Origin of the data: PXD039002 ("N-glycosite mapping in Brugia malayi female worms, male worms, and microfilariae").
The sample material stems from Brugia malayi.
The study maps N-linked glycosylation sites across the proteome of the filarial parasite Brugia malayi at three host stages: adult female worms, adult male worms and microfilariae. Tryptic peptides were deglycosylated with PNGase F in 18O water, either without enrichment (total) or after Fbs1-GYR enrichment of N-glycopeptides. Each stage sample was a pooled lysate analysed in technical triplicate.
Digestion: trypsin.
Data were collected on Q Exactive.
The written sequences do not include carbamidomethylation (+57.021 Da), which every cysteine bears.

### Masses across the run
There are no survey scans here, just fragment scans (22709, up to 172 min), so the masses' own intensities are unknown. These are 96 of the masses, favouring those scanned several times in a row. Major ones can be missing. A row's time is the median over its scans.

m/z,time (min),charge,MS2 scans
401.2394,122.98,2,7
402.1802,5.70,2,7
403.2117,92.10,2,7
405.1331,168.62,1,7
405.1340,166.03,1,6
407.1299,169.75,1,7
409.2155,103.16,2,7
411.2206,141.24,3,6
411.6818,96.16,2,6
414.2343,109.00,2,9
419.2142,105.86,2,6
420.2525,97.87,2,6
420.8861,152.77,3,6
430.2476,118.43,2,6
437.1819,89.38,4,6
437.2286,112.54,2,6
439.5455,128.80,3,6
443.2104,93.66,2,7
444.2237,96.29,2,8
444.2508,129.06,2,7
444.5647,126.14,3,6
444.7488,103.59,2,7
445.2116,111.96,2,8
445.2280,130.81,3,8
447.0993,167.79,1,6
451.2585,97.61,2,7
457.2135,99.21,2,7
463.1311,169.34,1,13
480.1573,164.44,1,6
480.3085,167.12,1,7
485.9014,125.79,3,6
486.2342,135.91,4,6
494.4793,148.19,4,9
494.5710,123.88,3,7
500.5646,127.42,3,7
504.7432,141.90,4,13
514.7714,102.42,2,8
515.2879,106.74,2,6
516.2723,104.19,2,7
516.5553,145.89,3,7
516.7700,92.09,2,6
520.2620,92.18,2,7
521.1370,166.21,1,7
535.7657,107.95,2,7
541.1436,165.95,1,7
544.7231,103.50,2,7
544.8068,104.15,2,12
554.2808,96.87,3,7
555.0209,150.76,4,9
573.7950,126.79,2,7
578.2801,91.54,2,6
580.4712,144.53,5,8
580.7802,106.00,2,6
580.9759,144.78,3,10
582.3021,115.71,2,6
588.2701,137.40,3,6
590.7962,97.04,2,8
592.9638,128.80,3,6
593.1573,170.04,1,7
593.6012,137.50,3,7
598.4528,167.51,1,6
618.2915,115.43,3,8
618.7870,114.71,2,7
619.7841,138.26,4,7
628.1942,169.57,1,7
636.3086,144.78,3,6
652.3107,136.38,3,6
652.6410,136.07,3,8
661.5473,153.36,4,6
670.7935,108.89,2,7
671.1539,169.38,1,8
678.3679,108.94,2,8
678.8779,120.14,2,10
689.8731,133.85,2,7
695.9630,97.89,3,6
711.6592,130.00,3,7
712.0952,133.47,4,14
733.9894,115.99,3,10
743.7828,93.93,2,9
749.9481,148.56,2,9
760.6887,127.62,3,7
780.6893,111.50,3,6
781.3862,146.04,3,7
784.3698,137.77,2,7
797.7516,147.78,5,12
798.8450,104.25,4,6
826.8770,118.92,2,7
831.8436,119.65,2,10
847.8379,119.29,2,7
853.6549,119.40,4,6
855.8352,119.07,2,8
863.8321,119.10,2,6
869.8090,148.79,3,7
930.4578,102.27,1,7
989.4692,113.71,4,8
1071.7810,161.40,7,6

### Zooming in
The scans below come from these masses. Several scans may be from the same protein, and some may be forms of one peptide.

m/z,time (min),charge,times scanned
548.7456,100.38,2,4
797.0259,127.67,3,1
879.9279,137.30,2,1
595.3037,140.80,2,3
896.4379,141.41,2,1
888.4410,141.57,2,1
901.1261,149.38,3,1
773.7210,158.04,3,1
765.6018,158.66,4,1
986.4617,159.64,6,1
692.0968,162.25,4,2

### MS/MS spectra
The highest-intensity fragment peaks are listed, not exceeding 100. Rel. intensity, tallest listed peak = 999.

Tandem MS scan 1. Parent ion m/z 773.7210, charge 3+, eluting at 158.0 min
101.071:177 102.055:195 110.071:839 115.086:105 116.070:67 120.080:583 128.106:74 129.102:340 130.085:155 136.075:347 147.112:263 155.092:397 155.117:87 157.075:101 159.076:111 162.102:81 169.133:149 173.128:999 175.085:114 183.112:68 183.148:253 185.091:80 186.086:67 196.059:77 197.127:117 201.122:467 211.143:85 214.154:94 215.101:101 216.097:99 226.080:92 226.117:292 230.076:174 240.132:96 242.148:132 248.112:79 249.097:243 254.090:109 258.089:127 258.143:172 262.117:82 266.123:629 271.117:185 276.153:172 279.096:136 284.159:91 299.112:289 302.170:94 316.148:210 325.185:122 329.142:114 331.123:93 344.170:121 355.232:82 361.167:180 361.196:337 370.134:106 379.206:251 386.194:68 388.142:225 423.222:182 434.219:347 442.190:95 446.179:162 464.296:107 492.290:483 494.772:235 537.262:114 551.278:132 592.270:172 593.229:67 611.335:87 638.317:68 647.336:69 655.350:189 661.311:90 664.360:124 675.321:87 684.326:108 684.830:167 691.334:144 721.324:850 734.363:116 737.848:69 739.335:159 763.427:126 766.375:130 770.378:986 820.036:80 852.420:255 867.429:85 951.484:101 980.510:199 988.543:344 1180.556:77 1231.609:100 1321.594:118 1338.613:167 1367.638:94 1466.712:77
What each peak is: none
Assignment: unidentified

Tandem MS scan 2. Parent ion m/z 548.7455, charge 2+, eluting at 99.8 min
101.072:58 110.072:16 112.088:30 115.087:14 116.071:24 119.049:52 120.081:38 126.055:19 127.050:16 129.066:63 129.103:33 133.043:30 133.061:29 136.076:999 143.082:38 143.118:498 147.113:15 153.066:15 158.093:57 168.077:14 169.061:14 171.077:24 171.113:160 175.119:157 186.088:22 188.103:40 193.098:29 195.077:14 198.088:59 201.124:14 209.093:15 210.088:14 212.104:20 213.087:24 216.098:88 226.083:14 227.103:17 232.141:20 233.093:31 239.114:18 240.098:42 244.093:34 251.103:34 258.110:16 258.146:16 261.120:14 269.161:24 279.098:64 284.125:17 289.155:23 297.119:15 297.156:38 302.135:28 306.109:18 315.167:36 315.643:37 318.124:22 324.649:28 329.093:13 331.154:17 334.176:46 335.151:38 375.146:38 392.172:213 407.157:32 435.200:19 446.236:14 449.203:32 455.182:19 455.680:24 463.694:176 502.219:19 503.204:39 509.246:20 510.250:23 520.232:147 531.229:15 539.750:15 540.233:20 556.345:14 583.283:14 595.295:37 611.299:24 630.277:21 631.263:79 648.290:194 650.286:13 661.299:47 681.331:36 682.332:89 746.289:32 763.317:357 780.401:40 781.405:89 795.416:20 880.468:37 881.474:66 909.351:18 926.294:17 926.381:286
What each peak is:
y1 +R	175.119
y2 +C	335.151
y3 +G	392.172
y4 +Q	520.232
y5 +Q	648.290
y5++	324.649
y6 +D	763.317
y7 +Y	926.381
y7++	463.694
b2 +GL	171.113
b3 +Y	334.176
b4 +D	449.203
y1-NH3	158.093
y2-NH3	318.124
y3-NH3	375.146
y4-H2O	502.219
y4-NH3	503.204
y5-NH3	631.263
y6-NH3	746.289
y7-NH3	909.351
y7-NH3++	455.182
a2	143.118
parent-NH3++	540.233
int. QG	186.088
int. DQ	244.093
int. YD-CO	251.103
int. YD	279.098
int. YDQ	407.157
imm. Q	101.072
imm. R-NH3	112.088
imm. C(cam)	133.043
imm. Y	136.076
Assignment: GLYDQQGCR (very high, 99%)
Protein: Bm2821 (Bm2821, A0A0H5S484)
Likely interfering peptide: NTVVATGGYGR [z=2] - b2 216.098, y2 232.141, b3 315.167, y5 509.246, y7 681.331, y8 780.401

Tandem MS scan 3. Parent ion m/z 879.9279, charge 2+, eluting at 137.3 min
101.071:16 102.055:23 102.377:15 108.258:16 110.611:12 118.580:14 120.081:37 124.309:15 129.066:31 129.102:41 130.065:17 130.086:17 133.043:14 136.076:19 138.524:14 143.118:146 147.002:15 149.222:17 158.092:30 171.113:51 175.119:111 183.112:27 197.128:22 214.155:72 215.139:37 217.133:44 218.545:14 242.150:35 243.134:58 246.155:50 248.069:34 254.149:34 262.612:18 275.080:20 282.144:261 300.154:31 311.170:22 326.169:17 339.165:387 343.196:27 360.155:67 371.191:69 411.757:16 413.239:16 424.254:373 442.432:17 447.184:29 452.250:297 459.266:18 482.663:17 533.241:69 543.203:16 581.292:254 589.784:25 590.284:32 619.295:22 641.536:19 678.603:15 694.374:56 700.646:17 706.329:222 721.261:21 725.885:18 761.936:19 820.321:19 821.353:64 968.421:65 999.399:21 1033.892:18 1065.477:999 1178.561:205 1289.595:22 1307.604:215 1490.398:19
What each peak is:
y1 +R	175.119
y2 +A	246.155
y4 +NV	459.266
y5 +C	619.295
y6 +S	706.329
y7 +D	821.353
y8 +F	968.421
y9 +P	1065.477
y9++	533.241
y10 +L	1178.561
y10++	589.784
y11 +E	1307.604
b3 +[-17.0265]-QVA	282.144
b4 +G	339.165
b5 +I	452.250
b6 +E	581.292
b7 +L	694.374
y1-NH3	158.092
y11-H2O	1289.595
a2	183.112
a3	254.149
a4	311.170
a5	424.254
int. AG	129.066
int. VA-CO	143.118
int. VA	171.113
int. IE-CO	215.139
int. AGI	242.150
int. IE	243.134
int. SC	248.069
int. CN	275.080
int. GIE	300.154
int. PFD	360.155
int. AGIE	371.191
int. GIEL	413.239
int. PFDS	447.184
int. PFDSCN	721.261
imm. Q	101.071
imm. E	102.055
imm. F	120.081
imm. C(cam)	133.043
y10++ isotope	590.284
Assignment: [-17.0265]-QVAGIELPFDSCNVAR (very high, 99%)
Protein: Bm2821 (Bm2821, A0A0H5S484)

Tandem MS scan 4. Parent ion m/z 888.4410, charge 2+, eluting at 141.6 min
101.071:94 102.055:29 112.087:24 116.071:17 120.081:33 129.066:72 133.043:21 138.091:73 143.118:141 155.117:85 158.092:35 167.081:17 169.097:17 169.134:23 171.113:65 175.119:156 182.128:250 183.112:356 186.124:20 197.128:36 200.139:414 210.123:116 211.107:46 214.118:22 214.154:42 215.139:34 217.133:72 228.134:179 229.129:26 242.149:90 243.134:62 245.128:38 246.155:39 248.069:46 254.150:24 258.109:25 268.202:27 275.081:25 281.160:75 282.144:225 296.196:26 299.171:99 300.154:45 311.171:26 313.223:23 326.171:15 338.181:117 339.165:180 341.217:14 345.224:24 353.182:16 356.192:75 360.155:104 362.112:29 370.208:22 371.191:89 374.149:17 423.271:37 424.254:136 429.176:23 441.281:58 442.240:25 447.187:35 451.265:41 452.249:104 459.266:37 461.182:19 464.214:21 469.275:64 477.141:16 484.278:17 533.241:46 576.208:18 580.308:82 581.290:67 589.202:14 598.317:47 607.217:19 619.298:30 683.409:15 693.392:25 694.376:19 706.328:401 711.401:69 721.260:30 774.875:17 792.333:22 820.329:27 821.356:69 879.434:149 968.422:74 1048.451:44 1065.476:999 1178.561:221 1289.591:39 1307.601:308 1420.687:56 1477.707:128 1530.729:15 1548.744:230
Against scan 3, the neutral mass is about 17.03 Da heavier. The peaks in common include scan 3's y5, y6, y7, y8, y9, y9++, y10 and y11. Shifted by that mass: that scan's b3 to 299.171, b4 to 356.192, b5 to 469.275, b6 to 598.317, b7 to 711.401.
What each peak is:
y1 +R	175.119
y2 +A	246.155
y3 +V	345.224
y4 +N	459.266
y5 +C	619.298
y6 +S	706.328
y7 +D	821.356
y8 +F	968.422
y9 +P	1065.476
y9++	533.241
y10 +L	1178.561
y11 +E	1307.601
y12 +I	1420.687
y13 +G	1477.707
y14 +A	1548.744
y14++	774.875
b2 +QV	228.134
b3 +A	299.171
b4 +G	356.192
b5 +I	469.275
b6 +E	598.317
b7 +L	711.401
b14	1530.729
y1-NH3	158.092
y2-NH3	229.129
y4-NH3	442.240
y9-NH3	1048.451
y11-H2O	1289.591
b2-H2O	210.123
b2-NH3	211.107
b3-H2O	281.160
b3-NH3	282.144
b4-H2O	338.181
b4-NH3	339.165
b5-H2O	451.265
b5-NH3	452.249
b6-H2O	580.308
b6-NH3	581.290
b7-H2O	693.392
b7-NH3	694.376
a1	101.071
a2	200.139
a5	441.281
a7	683.409
parent-H2O++	879.434
int. AG	129.066
int. VA-CO	143.118
int. VA	171.113
int. NV-CO	186.124
int. NV	214.118
int. IE-CO	215.139
int. PF-CO	217.133
int. AGI	242.149
int. IE	243.134
int. PF	245.128
int. SC	248.069
int. CN	275.081
int. GIE	300.154
int. VAGI	341.217
int. PFD	360.155
int. SCN	362.112
int. AGIE	371.191
int. CNV	374.149
int. PFDS	447.187
int. SCNV	461.182
int. DSCN	477.141
int. PFDSC	607.217
int. PFDSCN	721.260
imm. E	102.055
imm. R-NH3	112.087
imm. F	120.081
imm. C(cam)	133.043
Assignment: QVAGIELPFDSCNVAR (very high, 99%)
Protein: Bm2821 (Bm2821, A0A0H5S484)

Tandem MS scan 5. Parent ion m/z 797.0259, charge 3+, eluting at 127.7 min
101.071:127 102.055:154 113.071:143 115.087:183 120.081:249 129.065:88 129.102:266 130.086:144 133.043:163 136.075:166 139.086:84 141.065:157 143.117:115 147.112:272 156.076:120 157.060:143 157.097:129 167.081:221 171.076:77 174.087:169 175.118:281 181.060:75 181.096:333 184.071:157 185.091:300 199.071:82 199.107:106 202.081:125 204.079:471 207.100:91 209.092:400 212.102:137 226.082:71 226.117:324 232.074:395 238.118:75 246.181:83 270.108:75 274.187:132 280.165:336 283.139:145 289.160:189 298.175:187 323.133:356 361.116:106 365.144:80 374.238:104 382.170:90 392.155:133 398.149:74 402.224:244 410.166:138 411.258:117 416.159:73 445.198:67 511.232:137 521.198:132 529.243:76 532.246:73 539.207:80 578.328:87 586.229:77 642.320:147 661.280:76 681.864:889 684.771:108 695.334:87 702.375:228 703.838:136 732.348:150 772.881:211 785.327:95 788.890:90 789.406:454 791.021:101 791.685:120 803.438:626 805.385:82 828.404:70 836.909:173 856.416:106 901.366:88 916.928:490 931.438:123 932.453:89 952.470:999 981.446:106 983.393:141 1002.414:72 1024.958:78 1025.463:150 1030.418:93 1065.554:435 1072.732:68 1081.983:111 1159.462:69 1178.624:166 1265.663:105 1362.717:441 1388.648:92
What each peak is:
y1 +K	147.112
y2 +V	246.181
y4 +GA	374.238
y6 +GF	578.328
y8 +PQ	803.438
y8++	402.224
y13	1388.648
y14++ +R	772.881
y15++ +Q	836.909
y16++ +C	916.928
y17++ +E	981.446
y18++ +S	1024.958
y19++ +N	1081.983
y1-H2O	129.102
y1-NH3	130.086
y15-NH3++	828.404
b2-H2O	209.092
b3-H2O	323.133
b4-H2O	410.166
b5-H2O	539.207
b8-H2O	983.393
b11-H2O++	684.771
a1	102.055
a2	199.107
parent-H2O+++	791.021
int. PQG	283.139
int. CAE	361.116
int. CQR	445.198
int. PQCAE	586.229
imm. Q	101.071
imm. F	120.081
imm. C(cam)	133.043
y18++ isotope	1025.463
Assignment: EPNSECQRPQCAEPQGFGAVK (very high, 99%)
Protein: Bm2821 (Bm2821, A0A0H5S484)
Likely interfering peptide: CAPSLIYSPTTEVR [z=2] - y1 175.118, b2 232.074, y2 274.187, b4 416.159, b5 529.243, y6 702.375, y7 789.406, b7 805.385, y8 952.470, y9 1065.554, y11 1265.663, y12 1362.717

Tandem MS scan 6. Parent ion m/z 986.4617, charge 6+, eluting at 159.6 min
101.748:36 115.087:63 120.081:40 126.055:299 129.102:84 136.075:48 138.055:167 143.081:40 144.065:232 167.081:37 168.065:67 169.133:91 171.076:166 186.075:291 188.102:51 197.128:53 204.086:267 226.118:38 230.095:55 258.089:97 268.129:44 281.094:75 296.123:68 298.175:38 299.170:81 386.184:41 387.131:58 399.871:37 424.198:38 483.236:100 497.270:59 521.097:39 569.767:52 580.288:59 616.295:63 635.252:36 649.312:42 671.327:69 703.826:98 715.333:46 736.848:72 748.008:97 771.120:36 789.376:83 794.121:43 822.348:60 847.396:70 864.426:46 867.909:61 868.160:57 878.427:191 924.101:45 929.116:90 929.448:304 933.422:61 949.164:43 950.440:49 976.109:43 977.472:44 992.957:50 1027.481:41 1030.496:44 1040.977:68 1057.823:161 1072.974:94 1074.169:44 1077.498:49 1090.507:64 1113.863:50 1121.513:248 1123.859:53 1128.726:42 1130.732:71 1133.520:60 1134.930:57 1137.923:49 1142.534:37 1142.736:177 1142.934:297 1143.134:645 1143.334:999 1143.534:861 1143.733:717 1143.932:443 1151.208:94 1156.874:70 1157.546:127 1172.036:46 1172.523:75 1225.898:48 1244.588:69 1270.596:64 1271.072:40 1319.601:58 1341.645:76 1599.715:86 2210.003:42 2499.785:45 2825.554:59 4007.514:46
What each peak is: none
Assignment: none found

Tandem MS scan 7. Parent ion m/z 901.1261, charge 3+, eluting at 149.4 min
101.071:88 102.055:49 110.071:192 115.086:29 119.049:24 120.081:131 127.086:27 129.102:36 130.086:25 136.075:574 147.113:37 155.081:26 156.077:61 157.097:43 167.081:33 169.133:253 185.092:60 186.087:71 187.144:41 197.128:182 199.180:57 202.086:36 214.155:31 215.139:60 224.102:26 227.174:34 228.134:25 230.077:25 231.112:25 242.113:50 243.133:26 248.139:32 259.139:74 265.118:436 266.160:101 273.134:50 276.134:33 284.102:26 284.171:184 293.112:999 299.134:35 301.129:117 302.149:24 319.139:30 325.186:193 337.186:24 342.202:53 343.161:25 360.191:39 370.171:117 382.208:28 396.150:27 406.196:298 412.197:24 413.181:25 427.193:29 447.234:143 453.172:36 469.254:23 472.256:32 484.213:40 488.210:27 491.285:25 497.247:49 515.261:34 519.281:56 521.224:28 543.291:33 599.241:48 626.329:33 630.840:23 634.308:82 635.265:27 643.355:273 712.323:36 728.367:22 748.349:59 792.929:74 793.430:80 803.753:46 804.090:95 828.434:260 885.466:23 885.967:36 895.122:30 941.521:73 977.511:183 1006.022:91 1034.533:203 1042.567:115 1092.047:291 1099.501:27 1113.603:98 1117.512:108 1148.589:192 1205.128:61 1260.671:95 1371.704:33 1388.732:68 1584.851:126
What each peak is:
y1 +K	147.113
y2 +H	284.171
y3 +Y	447.234
y5 +PV	643.355
y7 +GQ	828.434
y8 +I	941.521
y9 +T	1042.567
y10 +A	1113.603
y11 +F	1260.671
y11++	630.840
y12 +Q	1388.732
y14 +PV	1584.851
y14++	792.929
y16++ +GQ	885.466
y18++ +PS	977.511
y19++ +G	1006.022
y20++ +G	1034.533
y21++ +D	1092.047
y22++ +L	1148.589
y23++ +I	1205.128
y23+++	803.753
b2 +YE	293.112
b3 +I	406.196
b4 +L	519.281
b5 +D	634.308
b7 +GG	748.349
b11	1117.512
y1-H2O	129.102
y1-NH3	130.086
y2-H2O	266.160
y5-NH3	626.329
y12-NH3	1371.704
b11-H2O	1099.501
a2	265.118
a4	491.285
parent-H2O+++	895.122
int. GP-CO	127.086
int. GP	155.081
int. PS-CO	157.097
int. PS-H2O	167.081
int. PV-CO	169.133
int. PS	185.092
int. GQ	186.087
int. TI-CO	187.144
int. PV	197.128
int. IL-CO	199.180
int. TI	215.139
int. GPS-H2O	224.102
int. IL	227.174
int. VQ	228.134
int. DGG	230.077
int. GPS	242.113
int. EI	243.133
int. QF-CO	248.139
int. YH-CO	273.134
int. QF	276.134
int. GGPS	299.134
int. YH	301.129
int. QPV	325.186
int. ILD	342.202
int. LDGG	343.161
int. PVY	360.191
int. PSGQ	370.171
int. GQPV	382.208
int. PVQF	472.256
int. PVYH	497.247
int. PVQFA	543.291
imm. Q	101.071
imm. E	102.055
imm. H	110.071
imm. F	120.081
imm. Y	136.075
y14++ isotope	793.430
y23+++ isotope	804.090
y16++ isotope	885.967
Assignment: YEILDGGPSGQPVQFATIGQPVYHK (very high, 99%)
Protein: Bm2821 (Bm2821, A0A0H5S484)

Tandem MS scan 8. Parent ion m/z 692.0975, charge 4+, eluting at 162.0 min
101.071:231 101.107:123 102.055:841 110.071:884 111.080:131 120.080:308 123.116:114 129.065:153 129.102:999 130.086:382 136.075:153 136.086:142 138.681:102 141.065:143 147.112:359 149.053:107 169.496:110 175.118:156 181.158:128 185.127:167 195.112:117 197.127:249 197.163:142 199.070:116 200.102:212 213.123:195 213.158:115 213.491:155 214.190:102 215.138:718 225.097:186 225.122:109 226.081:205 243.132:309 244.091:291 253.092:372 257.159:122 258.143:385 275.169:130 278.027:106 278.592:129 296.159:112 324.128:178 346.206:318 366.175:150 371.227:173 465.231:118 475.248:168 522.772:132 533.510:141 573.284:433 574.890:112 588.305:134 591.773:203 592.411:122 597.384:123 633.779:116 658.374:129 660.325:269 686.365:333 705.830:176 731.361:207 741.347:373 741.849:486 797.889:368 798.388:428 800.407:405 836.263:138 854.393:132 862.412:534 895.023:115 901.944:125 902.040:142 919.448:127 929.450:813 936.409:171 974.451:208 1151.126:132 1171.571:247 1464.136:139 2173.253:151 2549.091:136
What each peak is: none
Assignment: none found

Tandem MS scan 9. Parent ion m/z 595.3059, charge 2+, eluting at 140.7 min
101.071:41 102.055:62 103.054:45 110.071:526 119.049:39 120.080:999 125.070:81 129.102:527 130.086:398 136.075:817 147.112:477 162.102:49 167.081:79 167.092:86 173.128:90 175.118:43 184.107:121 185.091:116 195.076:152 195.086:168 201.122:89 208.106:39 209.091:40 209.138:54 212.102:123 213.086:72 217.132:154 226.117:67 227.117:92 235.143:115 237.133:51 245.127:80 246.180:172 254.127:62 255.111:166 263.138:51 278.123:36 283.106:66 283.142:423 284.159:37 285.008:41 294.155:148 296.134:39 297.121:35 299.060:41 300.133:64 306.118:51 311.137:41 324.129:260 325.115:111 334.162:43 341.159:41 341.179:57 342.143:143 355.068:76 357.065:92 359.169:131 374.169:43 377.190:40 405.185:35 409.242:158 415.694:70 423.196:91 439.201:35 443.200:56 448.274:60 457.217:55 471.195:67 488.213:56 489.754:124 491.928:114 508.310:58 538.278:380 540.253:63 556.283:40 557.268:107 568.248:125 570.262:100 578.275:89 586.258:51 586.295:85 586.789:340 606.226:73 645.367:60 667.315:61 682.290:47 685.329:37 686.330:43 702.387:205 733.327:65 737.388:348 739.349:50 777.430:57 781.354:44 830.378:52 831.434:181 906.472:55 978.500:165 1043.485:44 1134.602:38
What each peak is:
y1 +K	147.112
y2 +V	246.180
y3 +Y	409.242
y4 +V	508.310
y5 +H	645.367
y6 +G	702.387
y7 +E	831.434
y8 +F	978.500
y8++	489.754
y9++ +P	538.278
b2 +NP	212.102
b3 +F	359.169
b4 +E	488.213
b6 +GH	682.290
b7 +V	781.354
b9 +YV	1043.485
y1-H2O	129.102
y1-NH3	130.086
b2-NH3	195.076
b3-H2O	341.159
b3-NH3	342.143
a2	184.107
parent-H2O++	586.295
parent-NH3++	586.789
int. GH-CO	167.092
int. GH	195.086
int. HV-CO	209.138
int. PF-CO	217.132
int. VY-CO	235.143
int. HV	237.133
int. PF	245.127
int. VY	263.138
int. GHV	294.155
int. EGH-H2O	306.118
int. EGH	324.129
int. PFE	374.169
int. EGHV	423.196
int. GHVY	457.217
int. FEGH	471.195
int. PFEGH	568.248
int. PFEGHV	667.315
imm. E	102.055
imm. H	110.071
imm. F	120.080
imm. Y	136.075
Assignment: NPFEGHVYVK (very high, 99%)
Protein: Bm2821 (Bm2821, A0A0H5S484)

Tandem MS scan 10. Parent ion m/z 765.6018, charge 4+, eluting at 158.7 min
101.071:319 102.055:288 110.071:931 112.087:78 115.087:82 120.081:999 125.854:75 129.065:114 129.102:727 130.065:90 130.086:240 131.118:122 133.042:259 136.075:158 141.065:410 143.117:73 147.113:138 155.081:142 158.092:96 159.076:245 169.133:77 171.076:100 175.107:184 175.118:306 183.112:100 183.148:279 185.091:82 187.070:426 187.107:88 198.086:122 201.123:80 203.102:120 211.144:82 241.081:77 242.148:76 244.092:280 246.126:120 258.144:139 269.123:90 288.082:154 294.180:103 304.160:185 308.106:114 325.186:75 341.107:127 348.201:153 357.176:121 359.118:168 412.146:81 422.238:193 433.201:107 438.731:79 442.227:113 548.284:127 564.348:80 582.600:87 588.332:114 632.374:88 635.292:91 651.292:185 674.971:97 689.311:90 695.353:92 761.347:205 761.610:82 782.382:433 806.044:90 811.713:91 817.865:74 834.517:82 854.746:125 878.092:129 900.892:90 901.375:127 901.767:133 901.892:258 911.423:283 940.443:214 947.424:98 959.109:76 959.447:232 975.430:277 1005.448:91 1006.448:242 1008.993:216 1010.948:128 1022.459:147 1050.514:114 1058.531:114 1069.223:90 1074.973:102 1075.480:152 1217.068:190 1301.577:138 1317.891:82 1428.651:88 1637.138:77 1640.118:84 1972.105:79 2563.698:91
What each peak is:
y1 +K	147.113
y4 +CLQ	548.284
y5 +F	695.353
y6 +S	782.382
y7 +E	911.423
b2 +TT	203.102
b13++	817.865
b16++ +SVE	975.430
b17++ +A	1010.948
b18++ +Q	1074.973
y1-H2O	129.102
y1-NH3	130.086
y2-NH3	258.144
y8-NH3	1022.459
b2-H2O	185.091
b6-NH3	689.311
a2	175.107
parent-NH3++++	761.347
imm. Q	101.071
imm. E	102.055
imm. H	110.071
imm. F	120.081
imm. C(cam)	133.042
imm. Y	136.075
b18++ isotope	1075.480
Assignment: TTNFEIHFYDHTQSVEAQESFCLQK (high, 90%)
Protein: BMA-NOAH-2 (bma-noah-2, A0A0J9XW65)

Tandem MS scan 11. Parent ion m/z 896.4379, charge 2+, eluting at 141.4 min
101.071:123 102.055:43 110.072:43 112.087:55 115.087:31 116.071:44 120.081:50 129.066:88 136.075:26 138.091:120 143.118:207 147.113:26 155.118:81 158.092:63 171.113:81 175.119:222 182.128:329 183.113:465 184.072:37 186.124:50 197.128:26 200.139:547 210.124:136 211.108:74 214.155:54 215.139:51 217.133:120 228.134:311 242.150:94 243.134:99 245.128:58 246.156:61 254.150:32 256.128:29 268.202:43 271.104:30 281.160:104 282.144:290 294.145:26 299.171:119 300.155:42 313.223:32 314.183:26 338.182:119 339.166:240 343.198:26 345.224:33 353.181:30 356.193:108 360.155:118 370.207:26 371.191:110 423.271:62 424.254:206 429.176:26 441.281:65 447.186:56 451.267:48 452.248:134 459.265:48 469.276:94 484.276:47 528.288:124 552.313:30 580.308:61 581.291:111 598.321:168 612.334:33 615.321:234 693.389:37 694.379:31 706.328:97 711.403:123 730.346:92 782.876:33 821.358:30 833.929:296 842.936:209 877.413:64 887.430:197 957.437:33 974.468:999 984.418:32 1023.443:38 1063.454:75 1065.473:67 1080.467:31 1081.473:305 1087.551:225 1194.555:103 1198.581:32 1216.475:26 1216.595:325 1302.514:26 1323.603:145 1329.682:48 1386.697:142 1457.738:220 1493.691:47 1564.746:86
Compared with scan 4, the neutral mass is about 15.99 Da heavier. The peaks in common include that scan's b6, b7, y1, y2, y3, y4, y6 and y7. Moved by the same mass: that scan's y9 to 1081.473, y10 to 1194.555, y11 to 1323.603, y13 to 1493.691, y14 to 1564.746.
What each peak is:
y1 +R	175.119
y2 +A	246.156
y3 +V	345.224
y4 +N	459.265
y6 +SC	706.328
y7 +D	821.358
y9 +P[+15.9949]F	1081.473
y10 +L	1194.555
y11 +E	1323.603
y13 +GI	1493.691
y14 +A	1564.746
y14++	782.876
b2 +QV	228.134
b3 +A	299.171
b4 +G	356.193
b5 +I	469.276
b6 +E	598.321
b7 +L	711.403
y1-NH3	158.092
y9-H2O	1063.454
b2-H2O	210.124
b2-NH3	211.108
b3-H2O	281.160
b3-NH3	282.144
b4-H2O	338.182
b4-NH3	339.166
b5-H2O	451.267
b5-NH3	452.248
b6-H2O	580.308
b6-NH3	581.291
b7-H2O	693.389
b7-NH3	694.379
a1	101.071
a2	200.139
a5	441.281
parent-H2O++	887.430
int. AG	129.066
int. VA-CO	143.118
int. VA	171.113
int. IE-CO	215.139
int. AGI	242.150
int. IE	243.134
int. GIE	300.155
int. AGIE	371.191
imm. E	102.055
imm. R-NH3	112.087
imm. F	120.081
Assignment: QVAGIELP[+15.9949]FDSCNVAR (low, 60%)
Protein: Bm2821 (Bm2821, A0A0H5S484), if the peptide is right

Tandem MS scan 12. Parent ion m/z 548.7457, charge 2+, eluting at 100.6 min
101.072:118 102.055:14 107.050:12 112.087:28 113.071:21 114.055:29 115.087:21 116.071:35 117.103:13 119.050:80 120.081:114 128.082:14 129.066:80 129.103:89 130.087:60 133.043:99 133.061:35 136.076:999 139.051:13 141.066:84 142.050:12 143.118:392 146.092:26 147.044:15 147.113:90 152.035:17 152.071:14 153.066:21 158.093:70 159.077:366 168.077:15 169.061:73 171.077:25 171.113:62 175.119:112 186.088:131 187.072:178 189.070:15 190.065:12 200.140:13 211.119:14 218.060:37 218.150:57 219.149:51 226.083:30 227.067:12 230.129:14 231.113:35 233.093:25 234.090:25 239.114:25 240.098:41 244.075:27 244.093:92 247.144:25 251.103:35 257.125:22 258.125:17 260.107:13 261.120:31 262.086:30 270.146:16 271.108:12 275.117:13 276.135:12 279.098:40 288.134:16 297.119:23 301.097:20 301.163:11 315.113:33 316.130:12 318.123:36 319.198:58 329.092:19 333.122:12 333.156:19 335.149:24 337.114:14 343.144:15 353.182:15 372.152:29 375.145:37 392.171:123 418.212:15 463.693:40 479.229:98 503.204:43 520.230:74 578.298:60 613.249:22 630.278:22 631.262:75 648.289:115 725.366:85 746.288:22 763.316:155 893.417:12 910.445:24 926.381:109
Same precursor as scan 2. Shared peaks include that scan's y1, y2, y3, y4, y5, y6, y7 and y7++.
What each peak is:
y1 +R	175.119
y2 +C	335.149
y3 +G	392.171
y4 +Q	520.230
y5 +Q	648.289
y6 +D	763.316
y7 +Y	926.381
y7++	463.693
b2 +GL	171.113
y1-NH3	158.093
y2-NH3	318.123
y3-NH3	375.145
y4-NH3	503.204
y5-NH3	631.262
y6-NH3	746.288
a2	143.118
int. QG	186.088
int. GC-CO	190.065
int. GC	218.060
int. YD-CO	251.103
int. QQ	257.125
int. YD	279.098
imm. Q	101.072
imm. R-NH3	112.087
imm. C(cam)	133.043
imm. Y	136.076
Assignment: GLYDQQGCR (very high, 99%)
Protein: Bm2821 (Bm2821, A0A0H5S484)
Likely interfering peptide: DAGQFVCTAK [z=2] - y1 147.113, b2 187.072, y2 218.150, b3 244.093, y3 319.198, b4 372.152, y4 479.229, y5 578.298, y6 725.366, y8 910.445

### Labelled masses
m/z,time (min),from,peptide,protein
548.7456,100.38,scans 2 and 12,GLYDQQGCR,Bm2821 (A0A0H5S484)
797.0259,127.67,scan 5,EPNSECQRPQCAEPQGFGAVK,Bm2821 (A0A0H5S484)
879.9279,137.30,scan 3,[-17.0265]-QVAGIELPFDSCNVAR,Bm2821 (A0A0H5S484)
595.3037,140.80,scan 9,NPFEGHVYVK,Bm2821 (A0A0H5S484)
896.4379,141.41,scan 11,QVAGIELP[+15.9949]FDSCNVAR (uncertain),"Bm2821 (A0A0H5S484), if the peptide is right"
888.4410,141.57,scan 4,QVAGIELPFDSCNVAR,Bm2821 (A0A0H5S484)
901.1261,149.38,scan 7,YEILDGGPSGQPVQFATIGQPVYHK,Bm2821 (A0A0H5S484)
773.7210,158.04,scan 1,unassigned,-
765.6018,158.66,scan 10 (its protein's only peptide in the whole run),TTNFEIHFYDHTQSVEAQESFCLQK,bma-noah-2 (rests on one peptide)
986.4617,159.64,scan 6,unassigned,-
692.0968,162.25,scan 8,unassigned,-

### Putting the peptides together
- Scans 2, 3, 4, 5, 7, 9 and 12: 5 peptides of Bm2821 (Bm2821, A0A0H5S484). These scans cover residues 45-63, 70-85, 154-178 and 259-279 of its 391 residues. Scan 11 may belong here too.